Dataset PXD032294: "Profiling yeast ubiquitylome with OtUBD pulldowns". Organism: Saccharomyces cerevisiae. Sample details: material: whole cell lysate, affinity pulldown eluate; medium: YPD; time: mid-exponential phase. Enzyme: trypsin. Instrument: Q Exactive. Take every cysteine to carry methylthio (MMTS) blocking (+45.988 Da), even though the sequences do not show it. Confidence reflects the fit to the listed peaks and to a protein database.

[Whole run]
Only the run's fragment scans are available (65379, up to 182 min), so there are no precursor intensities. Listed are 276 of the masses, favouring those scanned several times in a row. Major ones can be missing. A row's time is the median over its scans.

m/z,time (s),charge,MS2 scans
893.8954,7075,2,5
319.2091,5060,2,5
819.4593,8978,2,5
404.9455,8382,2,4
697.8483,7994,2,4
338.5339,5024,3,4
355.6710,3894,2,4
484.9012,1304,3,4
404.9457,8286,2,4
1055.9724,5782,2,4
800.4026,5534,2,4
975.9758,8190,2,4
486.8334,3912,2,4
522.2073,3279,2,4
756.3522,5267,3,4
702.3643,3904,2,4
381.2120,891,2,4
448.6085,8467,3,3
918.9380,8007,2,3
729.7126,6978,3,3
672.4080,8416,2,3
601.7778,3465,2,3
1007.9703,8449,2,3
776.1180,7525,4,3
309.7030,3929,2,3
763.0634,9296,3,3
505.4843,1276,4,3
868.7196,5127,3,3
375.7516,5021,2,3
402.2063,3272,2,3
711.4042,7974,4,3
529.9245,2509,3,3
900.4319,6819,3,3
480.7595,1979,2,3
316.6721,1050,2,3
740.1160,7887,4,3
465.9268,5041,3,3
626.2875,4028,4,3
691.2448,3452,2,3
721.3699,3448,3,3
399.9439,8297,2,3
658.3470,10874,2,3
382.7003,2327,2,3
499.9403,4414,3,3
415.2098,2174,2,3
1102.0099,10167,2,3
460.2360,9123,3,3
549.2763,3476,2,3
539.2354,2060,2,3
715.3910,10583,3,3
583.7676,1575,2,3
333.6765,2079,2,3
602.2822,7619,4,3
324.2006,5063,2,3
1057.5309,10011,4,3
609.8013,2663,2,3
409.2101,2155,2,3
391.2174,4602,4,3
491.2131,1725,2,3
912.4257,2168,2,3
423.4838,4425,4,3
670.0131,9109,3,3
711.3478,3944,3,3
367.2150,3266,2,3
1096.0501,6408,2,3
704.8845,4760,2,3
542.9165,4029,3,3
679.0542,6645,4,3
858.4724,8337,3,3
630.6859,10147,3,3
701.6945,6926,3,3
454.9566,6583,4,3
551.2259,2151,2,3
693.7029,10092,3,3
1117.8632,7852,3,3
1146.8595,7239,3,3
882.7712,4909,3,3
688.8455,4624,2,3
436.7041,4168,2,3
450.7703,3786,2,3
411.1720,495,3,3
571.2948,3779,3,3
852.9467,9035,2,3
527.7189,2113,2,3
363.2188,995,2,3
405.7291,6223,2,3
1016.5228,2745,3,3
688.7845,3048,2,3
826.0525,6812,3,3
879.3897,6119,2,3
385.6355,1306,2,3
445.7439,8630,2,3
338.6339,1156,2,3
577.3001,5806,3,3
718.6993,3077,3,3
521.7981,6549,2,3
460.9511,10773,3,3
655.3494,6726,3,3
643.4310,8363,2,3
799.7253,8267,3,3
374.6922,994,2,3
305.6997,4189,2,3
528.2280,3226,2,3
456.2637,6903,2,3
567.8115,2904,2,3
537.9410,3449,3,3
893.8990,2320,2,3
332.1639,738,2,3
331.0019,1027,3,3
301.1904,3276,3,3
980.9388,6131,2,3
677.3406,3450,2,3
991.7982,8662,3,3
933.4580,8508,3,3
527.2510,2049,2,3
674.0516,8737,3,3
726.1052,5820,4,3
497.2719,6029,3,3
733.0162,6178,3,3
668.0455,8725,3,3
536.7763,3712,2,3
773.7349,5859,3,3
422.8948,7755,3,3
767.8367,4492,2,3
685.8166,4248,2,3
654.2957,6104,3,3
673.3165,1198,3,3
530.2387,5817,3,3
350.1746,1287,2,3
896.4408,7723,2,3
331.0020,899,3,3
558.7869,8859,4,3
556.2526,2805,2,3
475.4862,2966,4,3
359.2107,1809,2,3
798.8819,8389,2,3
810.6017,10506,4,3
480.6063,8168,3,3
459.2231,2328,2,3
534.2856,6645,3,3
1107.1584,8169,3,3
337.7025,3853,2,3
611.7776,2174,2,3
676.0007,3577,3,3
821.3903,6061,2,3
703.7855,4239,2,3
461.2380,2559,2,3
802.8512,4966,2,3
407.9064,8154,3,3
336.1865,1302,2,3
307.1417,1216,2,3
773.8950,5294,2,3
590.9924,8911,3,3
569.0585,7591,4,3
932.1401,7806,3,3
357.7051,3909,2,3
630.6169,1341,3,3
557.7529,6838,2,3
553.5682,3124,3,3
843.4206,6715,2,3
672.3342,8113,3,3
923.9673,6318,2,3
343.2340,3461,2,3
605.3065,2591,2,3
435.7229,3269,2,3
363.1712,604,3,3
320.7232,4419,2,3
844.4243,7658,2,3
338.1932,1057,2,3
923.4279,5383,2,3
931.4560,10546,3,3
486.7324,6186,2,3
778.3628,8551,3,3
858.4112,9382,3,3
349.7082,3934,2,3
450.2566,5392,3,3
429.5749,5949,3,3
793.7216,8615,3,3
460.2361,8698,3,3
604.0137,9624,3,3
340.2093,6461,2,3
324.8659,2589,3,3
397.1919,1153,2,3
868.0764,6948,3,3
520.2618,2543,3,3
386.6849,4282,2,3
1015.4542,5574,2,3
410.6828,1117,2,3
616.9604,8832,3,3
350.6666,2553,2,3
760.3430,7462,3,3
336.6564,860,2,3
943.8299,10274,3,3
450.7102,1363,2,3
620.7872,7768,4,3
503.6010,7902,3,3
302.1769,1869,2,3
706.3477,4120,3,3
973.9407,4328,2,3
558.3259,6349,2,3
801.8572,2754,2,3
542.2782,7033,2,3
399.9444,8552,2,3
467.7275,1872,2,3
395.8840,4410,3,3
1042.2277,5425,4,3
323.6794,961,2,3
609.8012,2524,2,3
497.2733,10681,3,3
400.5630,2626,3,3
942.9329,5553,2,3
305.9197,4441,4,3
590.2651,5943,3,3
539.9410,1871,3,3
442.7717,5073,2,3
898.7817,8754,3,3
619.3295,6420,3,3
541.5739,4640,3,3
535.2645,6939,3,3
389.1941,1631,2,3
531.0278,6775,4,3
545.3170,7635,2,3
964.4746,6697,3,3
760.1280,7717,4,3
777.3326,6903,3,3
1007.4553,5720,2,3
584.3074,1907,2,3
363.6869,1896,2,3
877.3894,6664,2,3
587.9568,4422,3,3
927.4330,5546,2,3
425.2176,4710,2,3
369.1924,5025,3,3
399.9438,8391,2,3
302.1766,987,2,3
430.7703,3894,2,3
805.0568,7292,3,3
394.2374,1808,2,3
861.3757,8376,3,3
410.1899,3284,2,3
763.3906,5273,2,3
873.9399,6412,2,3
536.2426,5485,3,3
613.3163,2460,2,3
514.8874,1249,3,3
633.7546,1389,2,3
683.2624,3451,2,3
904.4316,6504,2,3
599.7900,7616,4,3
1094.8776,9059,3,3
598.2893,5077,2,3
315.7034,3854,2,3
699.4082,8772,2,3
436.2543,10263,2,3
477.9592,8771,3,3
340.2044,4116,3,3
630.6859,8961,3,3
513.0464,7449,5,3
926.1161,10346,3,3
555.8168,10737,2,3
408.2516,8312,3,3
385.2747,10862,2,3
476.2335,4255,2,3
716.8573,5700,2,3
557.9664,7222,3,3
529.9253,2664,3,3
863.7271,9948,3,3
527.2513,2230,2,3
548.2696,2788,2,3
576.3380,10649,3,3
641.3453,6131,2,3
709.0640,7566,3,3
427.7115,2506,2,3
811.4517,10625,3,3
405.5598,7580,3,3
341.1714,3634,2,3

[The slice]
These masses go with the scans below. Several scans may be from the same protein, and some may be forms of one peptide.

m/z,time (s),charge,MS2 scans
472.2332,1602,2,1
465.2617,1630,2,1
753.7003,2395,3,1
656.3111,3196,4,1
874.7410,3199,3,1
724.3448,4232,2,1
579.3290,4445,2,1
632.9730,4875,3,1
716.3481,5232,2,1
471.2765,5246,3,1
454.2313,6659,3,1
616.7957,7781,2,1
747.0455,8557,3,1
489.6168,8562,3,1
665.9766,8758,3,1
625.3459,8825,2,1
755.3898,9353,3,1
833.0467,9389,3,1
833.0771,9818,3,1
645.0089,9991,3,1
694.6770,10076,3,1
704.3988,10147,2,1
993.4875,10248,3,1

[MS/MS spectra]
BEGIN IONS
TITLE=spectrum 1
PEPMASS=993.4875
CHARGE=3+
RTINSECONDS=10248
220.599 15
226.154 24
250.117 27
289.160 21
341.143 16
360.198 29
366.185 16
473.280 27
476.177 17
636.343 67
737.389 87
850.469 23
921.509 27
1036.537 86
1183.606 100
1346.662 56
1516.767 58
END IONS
Potential peptides:
* NYESLSSLDPENIGLYFDALTYIANR	fairly high
Fragment annotation: y10+ (1183.606) | y6+ (737.389) | y9+ (1036.537) | y5+ (636.343) | y13+ (1516.767) | y11+ (1346.662) | y3+ (360.198) | a2+ (250.117) | y8+ (921.509) | y4+ (473.280) | y7+ (850.469) | y2+ (289.160) | b4-H2O+ (476.177) | int PEN (341.143)

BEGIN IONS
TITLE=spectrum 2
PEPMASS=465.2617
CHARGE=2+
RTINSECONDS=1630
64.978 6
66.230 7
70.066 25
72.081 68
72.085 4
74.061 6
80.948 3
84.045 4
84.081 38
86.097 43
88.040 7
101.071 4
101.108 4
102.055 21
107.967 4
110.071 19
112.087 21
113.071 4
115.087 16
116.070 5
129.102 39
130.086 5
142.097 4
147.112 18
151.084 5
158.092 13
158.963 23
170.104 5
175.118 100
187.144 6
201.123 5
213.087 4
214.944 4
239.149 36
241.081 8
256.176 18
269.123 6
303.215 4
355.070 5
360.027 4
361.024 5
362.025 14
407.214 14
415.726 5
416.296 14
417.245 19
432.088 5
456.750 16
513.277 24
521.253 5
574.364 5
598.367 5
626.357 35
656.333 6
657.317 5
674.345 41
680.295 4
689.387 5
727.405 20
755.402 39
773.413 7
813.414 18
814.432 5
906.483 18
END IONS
Potential peptides:
* VRQELER	high
Fragment annotation: y1+ (175.118) | immonium V (72.081) | immonium L/I (86.097) | y5+ (674.345) | b6+ (755.402) | b2-NH3+ (239.149) | b5+ (626.357) | b4+ (513.277) | immonium R-NH3 (112.087) | immonium E (102.055) | a6+ (727.405) | y3+ (417.245) | y6-NH3+ (813.414) | b2+ (256.176) | p-NH3++ (456.750) | y6-NH3++ (407.214) | y1-NH3+ (158.092) | y5-H2O+ (656.333) | y6++ (415.726) | a5+ (598.367) | y5-NH3+ (657.317) | immonium Q (101.071) | immonium E-H2O (84.045)

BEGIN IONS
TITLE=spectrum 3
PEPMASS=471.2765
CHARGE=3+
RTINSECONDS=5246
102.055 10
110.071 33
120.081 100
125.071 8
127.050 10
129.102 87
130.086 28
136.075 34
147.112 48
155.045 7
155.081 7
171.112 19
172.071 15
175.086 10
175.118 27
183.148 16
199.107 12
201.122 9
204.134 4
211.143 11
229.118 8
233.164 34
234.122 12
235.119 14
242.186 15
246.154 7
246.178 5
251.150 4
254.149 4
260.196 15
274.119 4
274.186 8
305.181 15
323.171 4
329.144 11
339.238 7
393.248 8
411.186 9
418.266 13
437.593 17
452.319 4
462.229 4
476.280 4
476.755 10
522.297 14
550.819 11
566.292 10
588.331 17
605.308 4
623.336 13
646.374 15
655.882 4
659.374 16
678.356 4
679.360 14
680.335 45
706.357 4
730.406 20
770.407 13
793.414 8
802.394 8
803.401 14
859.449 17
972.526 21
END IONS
Potential peptides:
* TPLKIEAANDVIK	high
Fragment annotation: y1-H2O+ (129.102) | y1+ (147.112) | y1-NH3+ (130.086) | y9+ (972.526) | y7+ (730.406) | a2+ (171.112) | y5+ (588.331) | y12+++ (437.593) | y8+ (859.449) | y6+ (659.374) | y2+ (260.196) | y2-H2O+ (242.186) | b2+ (199.107) | y10++ (550.819) | int NDV (329.144) | immonium E (102.055) | int PLK (339.238) | int PLKI (452.319) | y12++ (655.882)

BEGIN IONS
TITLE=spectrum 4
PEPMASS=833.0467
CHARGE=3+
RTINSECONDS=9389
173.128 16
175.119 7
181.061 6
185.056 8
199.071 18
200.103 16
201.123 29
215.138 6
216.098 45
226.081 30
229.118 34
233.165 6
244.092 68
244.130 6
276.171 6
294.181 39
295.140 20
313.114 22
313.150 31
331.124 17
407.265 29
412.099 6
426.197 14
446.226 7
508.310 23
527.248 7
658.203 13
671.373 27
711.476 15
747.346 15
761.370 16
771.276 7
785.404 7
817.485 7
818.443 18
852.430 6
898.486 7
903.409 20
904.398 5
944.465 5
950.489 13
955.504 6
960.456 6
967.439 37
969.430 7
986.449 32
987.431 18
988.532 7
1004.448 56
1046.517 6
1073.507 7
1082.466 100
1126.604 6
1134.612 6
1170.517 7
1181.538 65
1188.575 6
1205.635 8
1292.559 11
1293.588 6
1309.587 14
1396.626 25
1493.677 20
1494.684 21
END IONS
Potential peptides:
* NESLDKSETPSQVDCFYTLFK	high
Fragment annotation: y8+ (1082.466) | b2+ (244.092) | y9+ (1181.538) | b9+ (1004.448) | a2+ (216.098) | y2+ (294.181) | y7+ (967.439) | int LD (229.118) | b9-H2O+ (986.449) | int PSQ (313.150) | b2-H2O+ (226.081) | y3+ (407.265) | int SL (201.123) | y5+ (671.373) | y11+ (1396.626) | y4+ (508.310) | b3-H2O+ (313.114) | y12+ isotope (1494.684) | y12+ (1493.677) | int PSQ-H2O (295.140) | b8+ (903.409) | b9-NH3+ (987.431) | y6+ (818.443) | b3+ (331.124) | int SL-CO (173.128) | y12++ (747.346) | b4-H2O+ (426.197) | y10+ (1309.587) | y10-NH3+ (1292.559) | int PSQVD (527.248) | b11-H2O+ (1170.517) | int KSET (446.226) | int TL (215.138) | y2-H2O+ (276.171) | int DK (244.130) | int DCF (412.099)

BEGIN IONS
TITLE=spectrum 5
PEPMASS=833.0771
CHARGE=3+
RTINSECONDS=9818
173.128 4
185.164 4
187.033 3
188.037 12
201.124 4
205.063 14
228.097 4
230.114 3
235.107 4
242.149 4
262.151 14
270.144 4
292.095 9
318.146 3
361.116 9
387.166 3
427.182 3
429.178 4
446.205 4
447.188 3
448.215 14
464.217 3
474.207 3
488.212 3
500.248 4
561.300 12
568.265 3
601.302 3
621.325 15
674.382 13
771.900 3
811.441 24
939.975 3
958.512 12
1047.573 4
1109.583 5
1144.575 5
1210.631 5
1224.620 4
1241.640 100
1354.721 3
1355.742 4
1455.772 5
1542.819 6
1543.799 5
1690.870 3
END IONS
Potential peptides:
* GM[+15.9949]SSLQTSFSTLPWFHLLGESR	high
Fragment annotation: y10+ (1241.640) | y7+ (811.441) | y10++ (621.325) | y4+ (448.215) | y2+ (262.151) | b2+ (205.063) | y6+ (674.382) | y5+ (561.300) | y8+ (958.512) | b3+ (292.095) | b4-H2O+ (361.116) | y13+ (1542.819) | y9+ (1144.575) | y12+ (1455.772) | int SL-CO (173.128) | b3-CH4SO+ (228.097) | y10-NH3+ (1224.620) | int LQ (242.149) | int SF (235.107) | int SL (201.124) | y11+ (1354.721) | y13++ (771.900) | int PWFH (568.265) | int QT (230.114) | b5-H2O+ (474.207)

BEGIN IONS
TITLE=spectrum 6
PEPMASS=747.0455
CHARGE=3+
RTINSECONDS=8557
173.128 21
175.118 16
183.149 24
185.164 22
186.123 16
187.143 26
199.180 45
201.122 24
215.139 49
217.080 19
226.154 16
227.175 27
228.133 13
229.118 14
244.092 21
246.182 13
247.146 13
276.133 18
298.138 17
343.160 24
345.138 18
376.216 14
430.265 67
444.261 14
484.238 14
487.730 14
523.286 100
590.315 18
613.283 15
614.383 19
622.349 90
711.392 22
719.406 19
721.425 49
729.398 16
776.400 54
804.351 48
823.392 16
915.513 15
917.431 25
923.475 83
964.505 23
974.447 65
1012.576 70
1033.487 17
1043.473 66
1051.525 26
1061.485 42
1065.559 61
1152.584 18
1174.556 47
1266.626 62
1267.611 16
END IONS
Potential peptides:
* SSIRPNCLGSLTDQVVFQTK	high
Fragment annotation: y4+ (523.286) | y5+ (622.349) | b10-H2O+ (1043.473) | b9+ (974.447) | y9+ (1065.559) | y6+ (721.425) | b7+ (804.351) | b11+ (1174.556) | b10+ (1061.485) | b8+ (917.431) | int DQV (343.160) | y8+ (964.505) | int TDQ (345.138) | a10+ (1033.487) | b4+ (444.261) | b9++ (487.730) | y3+ (376.216)

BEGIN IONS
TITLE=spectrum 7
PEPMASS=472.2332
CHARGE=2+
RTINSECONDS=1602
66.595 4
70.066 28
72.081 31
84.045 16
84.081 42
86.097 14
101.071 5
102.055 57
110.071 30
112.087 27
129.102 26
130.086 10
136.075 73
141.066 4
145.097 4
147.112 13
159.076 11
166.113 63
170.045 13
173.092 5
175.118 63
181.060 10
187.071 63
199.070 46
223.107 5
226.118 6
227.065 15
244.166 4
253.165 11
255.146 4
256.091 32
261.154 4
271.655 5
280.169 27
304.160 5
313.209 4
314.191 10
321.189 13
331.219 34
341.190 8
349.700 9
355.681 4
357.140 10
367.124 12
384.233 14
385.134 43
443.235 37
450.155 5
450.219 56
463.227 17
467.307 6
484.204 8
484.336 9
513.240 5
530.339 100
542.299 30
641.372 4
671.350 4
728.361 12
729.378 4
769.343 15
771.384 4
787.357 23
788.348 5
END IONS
Potential peptides:
* [-17.0265]-QDKEERR	low
Fragment annotation: y1+ (175.118) | immonium E (102.055) | a2+ (199.070) | immonium K-NH3 (84.081) | y3-NH3+ (443.235) | y2+ (331.219) | immonium R-NH3 (112.087) | p-H2O++ (463.227) | a1+ (84.045) | b2+ (227.065) | b6+ (769.343) | y2-NH3+ (314.191) | b4+ (484.204) | immonium Q (101.071) | y2-H2O+ (313.209)

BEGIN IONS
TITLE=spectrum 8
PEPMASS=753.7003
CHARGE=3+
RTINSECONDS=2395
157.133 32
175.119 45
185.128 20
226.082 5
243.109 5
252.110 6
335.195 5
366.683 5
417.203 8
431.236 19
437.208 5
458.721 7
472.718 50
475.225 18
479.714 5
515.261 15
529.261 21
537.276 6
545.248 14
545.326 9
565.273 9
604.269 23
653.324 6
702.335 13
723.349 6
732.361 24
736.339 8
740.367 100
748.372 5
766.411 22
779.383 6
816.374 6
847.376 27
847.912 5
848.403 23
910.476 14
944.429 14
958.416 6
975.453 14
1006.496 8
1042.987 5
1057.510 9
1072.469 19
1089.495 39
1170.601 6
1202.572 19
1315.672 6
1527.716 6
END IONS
Potential peptides:
* AIENHHNQLLNQDKENADR	high
Fragment annotation: b8++ (472.718) | y1+ (175.119) | y9+ (1089.495) | a2+ (157.133) | y6+ (732.361) | y5+ (604.269) | b9++ (529.261) | b2+ (185.128) | y10+ (1202.572) | y9-NH3+ (1072.469) | y4+ (475.225) | y8+ (975.453) | b8+ (944.429) | y9++ (545.248) | b6+ (702.335) | b5+ (565.273) | b9+ (1057.510) | y8-NH3+ (958.416) | a5+ (537.276) | b7+ (816.374) | b10+ (1170.601) | y13++ (779.383) | int NH (252.110) | b13+ (1527.716) | y11+ (1315.672) | y6++ (366.683) | b18++ (1042.987) | y14++ (847.912) | int NQ (243.109) | y8-NH3++ (479.714)

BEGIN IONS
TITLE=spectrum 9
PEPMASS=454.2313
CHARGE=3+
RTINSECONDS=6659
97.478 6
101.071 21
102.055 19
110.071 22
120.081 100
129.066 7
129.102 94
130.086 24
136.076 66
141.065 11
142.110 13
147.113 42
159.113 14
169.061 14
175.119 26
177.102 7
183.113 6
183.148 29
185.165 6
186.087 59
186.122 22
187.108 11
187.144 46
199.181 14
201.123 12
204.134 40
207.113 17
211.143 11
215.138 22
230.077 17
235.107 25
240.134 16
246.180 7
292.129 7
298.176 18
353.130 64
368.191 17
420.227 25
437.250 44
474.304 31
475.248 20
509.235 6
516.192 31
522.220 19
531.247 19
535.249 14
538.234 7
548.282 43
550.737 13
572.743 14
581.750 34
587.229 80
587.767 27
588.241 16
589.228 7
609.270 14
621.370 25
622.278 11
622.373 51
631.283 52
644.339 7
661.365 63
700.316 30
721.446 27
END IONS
Potential peptides:
* KGAYQLIAYCGK	high
Fragment annotation: b3-H2O++ (120.081) | y1-H2O+ (129.102) | y5+ (587.229) | immonium Y (136.076) | y3+ (353.130) | b6+ (661.365) | b5+ (548.282) | y1+ (147.113) | y2+ (204.134) | y4+ (516.192) | y6+ (700.316) | int AY (235.107) | b4+ (420.227) | y1-NH3+ (130.086) | b2+ (186.122) | immonium Q (101.071) | int AY-CO (207.113) | b3-NH3+ (240.134) | y2-NH3+ (187.108) | b6-NH3+ (644.339) | int GA (129.066) | int YQ (292.129)

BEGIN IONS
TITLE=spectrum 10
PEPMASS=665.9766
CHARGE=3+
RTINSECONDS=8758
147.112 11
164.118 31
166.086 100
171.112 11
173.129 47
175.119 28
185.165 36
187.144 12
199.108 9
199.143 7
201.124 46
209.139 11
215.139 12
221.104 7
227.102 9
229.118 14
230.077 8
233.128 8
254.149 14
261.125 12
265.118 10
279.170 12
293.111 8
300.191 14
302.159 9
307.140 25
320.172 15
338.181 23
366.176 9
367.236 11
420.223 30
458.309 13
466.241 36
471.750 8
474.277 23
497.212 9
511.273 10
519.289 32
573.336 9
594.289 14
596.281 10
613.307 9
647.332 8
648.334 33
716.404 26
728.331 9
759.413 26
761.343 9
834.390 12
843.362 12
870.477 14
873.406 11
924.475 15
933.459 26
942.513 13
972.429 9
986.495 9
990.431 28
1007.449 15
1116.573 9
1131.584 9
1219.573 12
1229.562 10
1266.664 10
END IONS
Potential peptides:
* ISHQFDDFKEYGYSLF	high
Fragment annotation: y1+ (166.086) | a2+ (173.129) | b2+ (201.124) | b4+ (466.241) | b8+ (990.431) | b3+ (338.181) | b3-H2O+ (320.172) | y2+ (279.170) | b7+ (843.362) | b5-NH3+ (596.281) | b10-H2O+ (1229.562) | b8-H2O+ (972.429) | b5+ (613.307) | b6+ (728.331)

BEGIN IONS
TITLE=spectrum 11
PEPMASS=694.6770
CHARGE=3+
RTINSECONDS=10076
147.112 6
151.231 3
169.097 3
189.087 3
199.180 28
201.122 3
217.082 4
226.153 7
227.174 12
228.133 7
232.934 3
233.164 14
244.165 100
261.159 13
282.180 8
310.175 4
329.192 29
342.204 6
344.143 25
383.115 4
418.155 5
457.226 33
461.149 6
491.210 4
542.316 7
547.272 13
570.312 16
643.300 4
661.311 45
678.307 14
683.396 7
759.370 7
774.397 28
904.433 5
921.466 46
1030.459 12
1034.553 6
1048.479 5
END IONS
Potential peptides:
* LLDDILCDTIFLNSTDPK	high
Fragment annotation: y2+ (244.165) | y8+ (921.466) | y6+ (661.311) | b4+ (457.226) | a2+ (199.180) | y7+ (774.397) | int LDD (344.143) | b5+ (570.312) | int IF-CO (233.164) | y5+ (547.272) | int IF (261.159) | b9-H2O+ (1030.459) | b2+ (227.174) | b6+ (683.396) | y2-H2O+ (226.153) | int LN (228.133) | a5+ (542.316) | y9+ (1034.553) | y1+ (147.112) | b3+ (342.204) | int NSTD (418.155) | y8-NH3+ (904.433) | b9+ (1048.479) | int DT (217.082) | y6-H2O+ (643.300) | int ST (189.087)

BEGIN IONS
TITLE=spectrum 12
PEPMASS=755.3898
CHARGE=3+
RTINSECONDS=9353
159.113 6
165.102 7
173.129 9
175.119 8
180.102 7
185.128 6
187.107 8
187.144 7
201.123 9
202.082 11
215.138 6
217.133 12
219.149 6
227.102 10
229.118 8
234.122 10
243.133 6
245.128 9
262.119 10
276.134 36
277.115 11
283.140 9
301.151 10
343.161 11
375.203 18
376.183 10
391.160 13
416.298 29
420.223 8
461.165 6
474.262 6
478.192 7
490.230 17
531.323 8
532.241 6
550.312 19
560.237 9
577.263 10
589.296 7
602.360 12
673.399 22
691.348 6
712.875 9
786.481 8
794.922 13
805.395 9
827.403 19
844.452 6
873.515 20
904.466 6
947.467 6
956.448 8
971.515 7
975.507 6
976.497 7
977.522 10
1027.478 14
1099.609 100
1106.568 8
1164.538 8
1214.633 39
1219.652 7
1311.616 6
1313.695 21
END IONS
Potential peptides:
* VSNFEVFQVDPESLAADLRK	high
Fragment annotation: y10+ (1099.609) | y11+ (1214.633) | int FQ (276.134) | y3+ (416.298) | y6+ (673.399) | y12+ (1313.695) | y8+ (873.515) | y10++ (550.312) | int VFQ (375.203) | int NFEV (490.230) | int NFE (391.160) | y14++ (794.922) | y5+ (602.360) | int QVD (343.161) | int SN (202.082) | int NF (262.119) | int NF-CO (234.122) | b3+ (301.151) | int FEV (376.183) | b5+ (577.263) | int PE (227.102) | b3-H2O+ (283.140) | y13-NH3++ (712.875) | int SL-CO (173.129) | int SL (201.123) | b5-NH3+ (560.237) | b7-H2O+ (805.395) | int EV (229.118) | b2+ (187.107) | y7+ (786.481) | y4+ (531.323) | int SNFE (478.192) | y15++ (844.452) | a2+ (159.113) | int LA (185.128)

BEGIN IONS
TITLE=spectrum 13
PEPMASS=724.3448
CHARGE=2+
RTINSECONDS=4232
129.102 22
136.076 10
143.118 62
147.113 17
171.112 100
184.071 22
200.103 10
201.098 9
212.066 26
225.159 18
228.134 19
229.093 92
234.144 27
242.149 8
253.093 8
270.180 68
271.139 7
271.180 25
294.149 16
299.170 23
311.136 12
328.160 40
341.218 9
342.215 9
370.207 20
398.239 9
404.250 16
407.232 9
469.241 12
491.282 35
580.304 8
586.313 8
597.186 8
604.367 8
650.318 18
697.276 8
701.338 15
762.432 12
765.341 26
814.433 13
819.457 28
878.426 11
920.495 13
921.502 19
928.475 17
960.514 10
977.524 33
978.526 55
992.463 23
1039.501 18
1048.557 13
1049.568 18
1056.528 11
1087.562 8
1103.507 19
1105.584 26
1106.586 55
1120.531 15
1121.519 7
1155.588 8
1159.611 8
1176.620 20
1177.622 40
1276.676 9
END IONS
Potential peptides:
* NNVQNIDNELM[+15.9949]K	high
Fragment annotation: b2+ (229.093) | b3+ (328.160) | y6+ (765.341) | b2-NH3+ (212.066) | y8+ (992.463) | y1-H2O+ (129.102) | y9-NH3+ (1103.507) | y5+ (650.318) | y8-CH4SO+ (928.475) | y1+ (147.113) | y2+ (294.149) | y9+ (1120.531) | y7-CH4SO+ (814.433) | b3-NH3+ (311.136) | y9-CH4SO+ (1056.528) | y7+ (878.426) | y3+ (407.232) | a2+ (201.098)

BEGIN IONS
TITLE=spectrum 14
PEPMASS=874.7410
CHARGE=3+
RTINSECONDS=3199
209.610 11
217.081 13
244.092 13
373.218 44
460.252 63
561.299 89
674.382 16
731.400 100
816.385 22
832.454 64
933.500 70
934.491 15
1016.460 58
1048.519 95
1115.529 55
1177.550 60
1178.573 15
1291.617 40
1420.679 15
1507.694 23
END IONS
Potential peptides:
* KKNESNDAEVSENEDTTGLTSPTR	high
Fragment annotation: y7+ (731.400) | y10+ (1048.519) | y5+ (561.299) | y9+ (933.500) | y8+ (832.454) | y4+ (460.252) | y11+ (1177.550) | b9+ (1016.460) | b10+ (1115.529) | y3+ (373.218) | y12+ (1291.617) | y14+ (1507.694) | b7+ (816.385) | y6+ (674.382) | y13+ (1420.679) | int NE (244.092) | int ES (217.081)

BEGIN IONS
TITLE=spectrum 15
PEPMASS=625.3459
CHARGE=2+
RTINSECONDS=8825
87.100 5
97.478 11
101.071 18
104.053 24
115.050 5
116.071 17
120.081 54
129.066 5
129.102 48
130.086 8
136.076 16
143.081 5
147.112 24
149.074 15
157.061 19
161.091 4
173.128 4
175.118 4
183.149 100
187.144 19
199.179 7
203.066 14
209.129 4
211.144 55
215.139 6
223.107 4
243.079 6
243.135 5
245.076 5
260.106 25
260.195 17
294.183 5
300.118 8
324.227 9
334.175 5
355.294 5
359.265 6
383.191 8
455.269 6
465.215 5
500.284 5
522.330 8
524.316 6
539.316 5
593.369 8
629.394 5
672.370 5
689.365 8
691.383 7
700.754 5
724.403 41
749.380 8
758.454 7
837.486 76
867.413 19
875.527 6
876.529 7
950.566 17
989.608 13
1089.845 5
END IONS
Potential peptides:
* SDPILMAYVLK	high
Fragment annotation: y7+ (837.486) | y1-H2O+ (129.102) | y6+ (724.403) | immonium M (104.053) | y1+ (147.112) | y8+ (950.566) | y2+ (260.195) | immonium Y (136.076) | b2+ (203.066) | int PIL (324.227) | y5+ (593.369) | b3+ (300.118) | y1-NH3+ (130.086) | y4+ (522.330) | int PILMAY (689.365) | y9++ (524.316) | y3+ (359.265) | int PILM (455.269) | int MAYV (465.215) | int AYV (334.175)

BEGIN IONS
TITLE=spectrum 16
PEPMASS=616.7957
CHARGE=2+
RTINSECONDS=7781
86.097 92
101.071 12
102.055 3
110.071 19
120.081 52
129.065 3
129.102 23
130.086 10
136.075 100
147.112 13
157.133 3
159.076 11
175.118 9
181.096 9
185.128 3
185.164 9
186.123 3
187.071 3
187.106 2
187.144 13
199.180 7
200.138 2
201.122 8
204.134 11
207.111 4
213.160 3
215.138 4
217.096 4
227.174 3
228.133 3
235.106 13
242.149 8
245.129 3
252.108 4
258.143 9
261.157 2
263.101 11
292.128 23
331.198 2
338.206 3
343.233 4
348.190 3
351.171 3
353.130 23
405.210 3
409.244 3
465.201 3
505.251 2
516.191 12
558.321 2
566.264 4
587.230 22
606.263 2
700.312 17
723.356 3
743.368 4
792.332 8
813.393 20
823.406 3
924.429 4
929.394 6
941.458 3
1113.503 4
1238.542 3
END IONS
Compared with scan 9, the neutral mass is about 128.10 Da lighter. The peaks in common include that scan's y1+, y2+, y3+, y4+, y5+ and y6+. Moved by the same mass: that scan's b4+ to 292.128 (b3+ here).
Potential peptides:
* GAYQLIAYCGK	high
Fragment annotation: immonium Y (136.075) | immonium L/I (86.097) | y1-H2O+ (129.102) | b3+ (292.128) | y3+ (353.130) | y5+ (587.230) | y7+ (813.393) | y6+ (700.312) | y1+ (147.112) | int AY (235.106) | y4+ (516.191) | a2+ (101.071) | y2+ (204.134) | y1-NH3+ (130.086) | int QL (242.149) | int LI-CO (199.180) | y8-NH3+ (924.429) | int AY-CO (207.111) | int LI (227.174) | int YQL (405.210) | y8+ (941.458) | int IA (185.128) | int IAY (348.190) | int IA-CO (157.133) | b2+ (129.065) | y2-H2O+ (186.123) | y2-NH3+ (187.106)

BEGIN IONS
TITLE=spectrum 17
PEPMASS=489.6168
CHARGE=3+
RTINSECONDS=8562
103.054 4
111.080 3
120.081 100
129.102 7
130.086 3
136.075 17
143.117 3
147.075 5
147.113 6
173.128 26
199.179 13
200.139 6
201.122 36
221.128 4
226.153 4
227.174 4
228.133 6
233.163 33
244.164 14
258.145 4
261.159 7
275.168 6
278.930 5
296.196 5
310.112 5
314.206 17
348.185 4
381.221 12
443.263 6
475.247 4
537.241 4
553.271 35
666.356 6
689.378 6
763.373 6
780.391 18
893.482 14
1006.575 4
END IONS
Potential peptides:
* FLSLLINIGDHPK	high
Fragment annotation: immonium F (120.081) | int LS (201.122) | y5+ (553.271) | a2+ (233.163) | int LS-CO (173.128) | y7+ (780.391) | int LSL (314.206) | y8+ (893.482) | y2+ (244.164) | int LL-CO (199.179) | y3+ (381.221) | y1-H2O+ (129.102) | b2+ (261.159) | y6+ (666.356) | y7-NH3+ (763.373) | int IN-CO (200.139) | y1+ (147.113) | int IN (228.133) | b4-H2O+ (443.263) | int GDH (310.112) | int LSL-H2O (296.196) | y9+ (1006.575) | int LL (227.174) | y2-H2O+ (226.153) | b3+ (348.185) | y1-NH3+ (130.086)

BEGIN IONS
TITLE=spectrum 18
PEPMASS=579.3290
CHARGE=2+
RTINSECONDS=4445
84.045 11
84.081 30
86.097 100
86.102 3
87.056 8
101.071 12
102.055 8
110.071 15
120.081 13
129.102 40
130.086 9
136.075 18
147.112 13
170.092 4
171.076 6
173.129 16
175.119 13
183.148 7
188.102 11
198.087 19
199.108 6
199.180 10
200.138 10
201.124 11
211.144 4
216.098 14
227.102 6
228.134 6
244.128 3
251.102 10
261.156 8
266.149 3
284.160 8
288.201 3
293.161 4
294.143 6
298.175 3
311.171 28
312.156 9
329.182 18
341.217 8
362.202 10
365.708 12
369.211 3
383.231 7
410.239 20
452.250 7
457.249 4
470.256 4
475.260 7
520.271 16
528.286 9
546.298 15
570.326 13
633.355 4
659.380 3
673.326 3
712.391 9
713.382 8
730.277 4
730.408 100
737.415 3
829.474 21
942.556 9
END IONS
Potential peptides:
* QSIVPLSATNK	high
Fragment annotation: y7+ (730.408) | immonium L/I (86.097) | y1-H2O+ (129.102) | immonium K-NH3 (84.081) | b3-H2O+ (311.171) | y8+ (829.474) | b4-H2O+ (410.239) | b2-H2O+ (198.087) | b3+ (329.182) | int SI-CO (173.129) | y5+ (520.271) | b2+ (216.098) | p-H2O++ (570.326) | y1+ (147.112) | y7++ (365.708) | a1+ (101.071) | immonium Q-NH3 (84.045) | int SI (201.124) | a2+ (188.102) | y3+ (362.202) | y9+ (942.556) | b3-NH3+ (312.156) | y1-NH3+ (130.086) | y7-H2O+ (712.391) | y7-NH3+ (713.382) | y2+ (261.156) | immonium N (87.056) | int PL-CO (183.148) | int PLSAT (470.256) | y6+ (633.355) | int PL (211.144) | int PLSA (369.211) | y2-NH3+ (244.128) | int PLS (298.175)

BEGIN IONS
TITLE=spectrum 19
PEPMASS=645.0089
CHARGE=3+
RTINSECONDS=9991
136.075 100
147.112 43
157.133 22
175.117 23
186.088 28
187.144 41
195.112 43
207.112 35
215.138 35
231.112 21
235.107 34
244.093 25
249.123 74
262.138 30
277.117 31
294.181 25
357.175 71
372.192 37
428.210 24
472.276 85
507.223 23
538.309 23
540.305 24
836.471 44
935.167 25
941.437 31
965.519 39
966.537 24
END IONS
Potential peptides:
* QDIIGQEALENALLMFK	fairly high
Fragment annotation: b3+ (357.175) | y7+ (836.471) | y1+ (147.112) | y8+ (965.519) | y2+ (294.181) | b2+ (244.093) | y4+ (538.309)

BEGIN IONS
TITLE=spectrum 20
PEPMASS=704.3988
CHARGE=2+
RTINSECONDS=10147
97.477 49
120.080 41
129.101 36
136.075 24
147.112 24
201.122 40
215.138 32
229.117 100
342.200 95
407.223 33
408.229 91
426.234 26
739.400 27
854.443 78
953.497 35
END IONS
Potential peptides:
* IDLLVDLFQGFK	high
Fragment annotation: b2+ (229.117) | b3+ (342.200) | y7+ (854.443) | immonium F (120.080) | a2+ (201.122) | y1-H2O+ (129.101) | y8+ (953.497) | y6+ (739.400) | y1+ (147.112)

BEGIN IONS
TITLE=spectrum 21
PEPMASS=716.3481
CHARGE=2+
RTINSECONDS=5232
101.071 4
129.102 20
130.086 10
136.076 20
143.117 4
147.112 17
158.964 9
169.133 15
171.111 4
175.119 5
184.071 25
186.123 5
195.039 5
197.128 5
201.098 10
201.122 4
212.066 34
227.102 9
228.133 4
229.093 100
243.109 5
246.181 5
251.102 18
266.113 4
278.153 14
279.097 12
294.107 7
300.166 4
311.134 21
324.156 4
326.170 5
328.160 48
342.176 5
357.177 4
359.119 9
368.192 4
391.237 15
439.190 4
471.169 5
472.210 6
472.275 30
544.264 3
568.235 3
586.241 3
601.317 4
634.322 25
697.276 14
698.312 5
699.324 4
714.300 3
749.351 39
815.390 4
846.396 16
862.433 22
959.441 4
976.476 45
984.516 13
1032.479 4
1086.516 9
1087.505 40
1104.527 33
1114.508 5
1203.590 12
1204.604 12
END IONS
Compared with scan 13, the neutral mass is about 15.99 Da lighter. Shared peaks include that scan's b2+, b3+ and y1+. Moved by the same mass: that scan's y2+ to 278.153, y3+ to 391.237, y5+ to 634.322, y6+ to 749.351, y7+ to 862.433.
Potential peptides:
* NNVQNIDNELMK	high
Fragment annotation: b2+ (229.093) | b3+ (328.160) | y8+ (976.476) | y9-NH3+ (1087.505) | y6+ (749.351) | b2-NH3+ (212.066) | y9+ (1104.527) | y5+ (634.322) | y7+ (862.433) | b3-NH3+ (311.134) | y1-H2O+ (129.102) | y1+ (147.112) | y3+ (391.237) | y2+ (278.153) | a2+ (201.098) | y1-NH3+ (130.086) | int DNE (359.119) | y9-H2O+ (1086.516) | int QN (243.109) | int NVQ (342.176) | a3+ (300.166) | b4-NH3+ (439.190) | immonium Q (101.071) | int VQ (228.133) | int NEL (357.177) | y8-NH3+ (959.441)

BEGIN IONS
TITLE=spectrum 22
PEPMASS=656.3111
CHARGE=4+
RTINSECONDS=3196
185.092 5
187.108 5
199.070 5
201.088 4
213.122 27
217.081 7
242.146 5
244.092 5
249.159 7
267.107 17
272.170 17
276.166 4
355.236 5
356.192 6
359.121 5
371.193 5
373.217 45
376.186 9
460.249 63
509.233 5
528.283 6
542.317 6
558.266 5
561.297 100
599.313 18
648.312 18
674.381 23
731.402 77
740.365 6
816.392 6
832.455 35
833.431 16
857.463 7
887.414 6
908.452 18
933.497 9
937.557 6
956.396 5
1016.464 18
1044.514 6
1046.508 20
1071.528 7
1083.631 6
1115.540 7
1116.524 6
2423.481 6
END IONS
The same neutral mass as scan 14, at another charge and at about the same time. Shared peaks include scan 14's b10+, y3+, y4+, y5+, y6+, y7+, y8+ and y9+.
Potential peptides:
* KKNESNDAEVSENEDTTGLTSPTR	high
Fragment annotation: y5+ (561.297) | y7+ (731.402) | y4+ (460.249) | y3+ (373.217) | y8+ (832.455) | y6+ (674.381) | b9+ (1016.464) | y9+ (933.497) | int ES (217.081) | b10+ (1115.540) | b8+ (887.414) | y3-NH3+ (356.192) | b7+ (816.392) | int VS (187.108) | b10++ (558.266) | int ES-H2O (199.070) | int NE (244.092) | int NED (359.121) | int SP (185.092) | y2+ (276.166) | int AE (201.088)

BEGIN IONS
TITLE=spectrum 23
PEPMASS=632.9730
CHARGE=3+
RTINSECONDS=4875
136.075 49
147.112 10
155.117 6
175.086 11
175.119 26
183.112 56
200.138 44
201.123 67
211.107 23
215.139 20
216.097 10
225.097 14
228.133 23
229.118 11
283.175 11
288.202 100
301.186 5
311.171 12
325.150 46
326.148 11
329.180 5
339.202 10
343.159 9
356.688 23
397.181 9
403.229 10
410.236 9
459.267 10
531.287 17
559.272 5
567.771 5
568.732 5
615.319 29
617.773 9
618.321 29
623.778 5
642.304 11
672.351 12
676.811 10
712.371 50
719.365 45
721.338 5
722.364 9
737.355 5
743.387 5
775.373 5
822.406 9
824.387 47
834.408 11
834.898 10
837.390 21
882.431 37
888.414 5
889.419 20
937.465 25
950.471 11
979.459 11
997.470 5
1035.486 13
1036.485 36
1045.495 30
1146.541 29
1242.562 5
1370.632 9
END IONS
Potential peptides:
* EVNLASHTYYTSQDIR	high
Fragment annotation: y2+ (288.202) | a2+ (201.123) | immonium Y (136.075) | b3-H2O+ (325.150) | y6+ (719.365) | int NL-CO (200.138) | y7+ (882.431) | y8+ (1045.495) | y9+ (1146.541) | y5+ (618.321) | y1+ (175.119) | b2-H2O+ (211.107) | int NL (228.133) | y4+ (531.287) | int SH (225.097) | b8-H2O+ (834.408) | b2+ (229.118) | y10++ (642.304) | int SHT (326.148) | y11-H2O++ (676.811) | int SQ (216.097) | y14++ (834.898) | y3+ (403.229) | b3+ (343.159) | int ASHT (397.181) | y11+ (1370.632) | y12++ (721.338) | b9-H2O+ (997.470)

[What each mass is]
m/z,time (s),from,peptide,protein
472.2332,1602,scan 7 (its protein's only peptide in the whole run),[-17.0265]-QDKEERR (only a guess),"ATP phosphoribosyltransferase (A6ZXA7), if the peptide is right (rests on one peptide)"
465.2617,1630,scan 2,VRQELER,UBP2
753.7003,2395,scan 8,AIENHHNQLLNQDKENADR,UBP2
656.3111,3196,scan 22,KKNESNDAEVSENEDTTGLTSPTR,UBP2
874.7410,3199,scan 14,KKNESNDAEVSENEDTTGLTSPTR,UBP2
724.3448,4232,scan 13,NNVQNIDNELM[+15.9949]K,UBP2
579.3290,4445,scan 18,QSIVPLSATNK,UBP2
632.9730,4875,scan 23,EVNLASHTYYTSQDIR,TMA64
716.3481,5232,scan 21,NNVQNIDNELMK,UBP2
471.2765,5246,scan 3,TPLKIEAANDVIK,UBP2
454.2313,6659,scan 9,KGAYQLIAYCGK,UBP2
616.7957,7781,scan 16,GAYQLIAYCGK,UBP2
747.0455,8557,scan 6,SSIRPNCLGSLTDQVVFQTK,UBP2
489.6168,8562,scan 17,FLSLLINIGDHPK,UBP2
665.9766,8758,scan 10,ISHQFDDFKEYGYSLF,UBP2
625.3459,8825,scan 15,SDPILMAYVLK,KTD1
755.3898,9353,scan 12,VSNFEVFQVDPESLAADLRK,TMA64
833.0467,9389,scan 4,NESLDKSETPSQVDCFYTLFK,UBP2
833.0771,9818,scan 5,GM[+15.9949]SSLQTSFSTLPWFHLLGESR,UBP2
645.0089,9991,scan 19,QDIIGQEALENALLMFK,UBP2
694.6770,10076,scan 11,LLDDILCDTIFLNSTDPK,UBP2
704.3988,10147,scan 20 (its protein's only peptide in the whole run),IDLLVDLFQGFK,YDR222W (rests on one peptide)
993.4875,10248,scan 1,NYESLSSLDPENIGLYFDALTYIANR,UBP2

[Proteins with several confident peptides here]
- Scans 1, 2, 3, 4, 5, 6, 8, 9, 10, 11, 13, 14, 16, 17, 18, 19, 21 and 22: 16 peptides of Ubiquitin carboxyl-terminal hydrolase 2 (UBP2, Q01476). These scans cover residues 11-29, 76-93, 117-136, 187-193, 276-296, 406-427, 465-519, 897-920, 981-991, 999-1011, 1142-1154, 1158-1169 and 1181-1196 of its 1272 residues.
- Scans 12 and 23: 2 peptides of Translation machinery-associated protein 64 (TMA64, Q04600). These scans cover residues 376-391 and 491-510 of its 565 residues.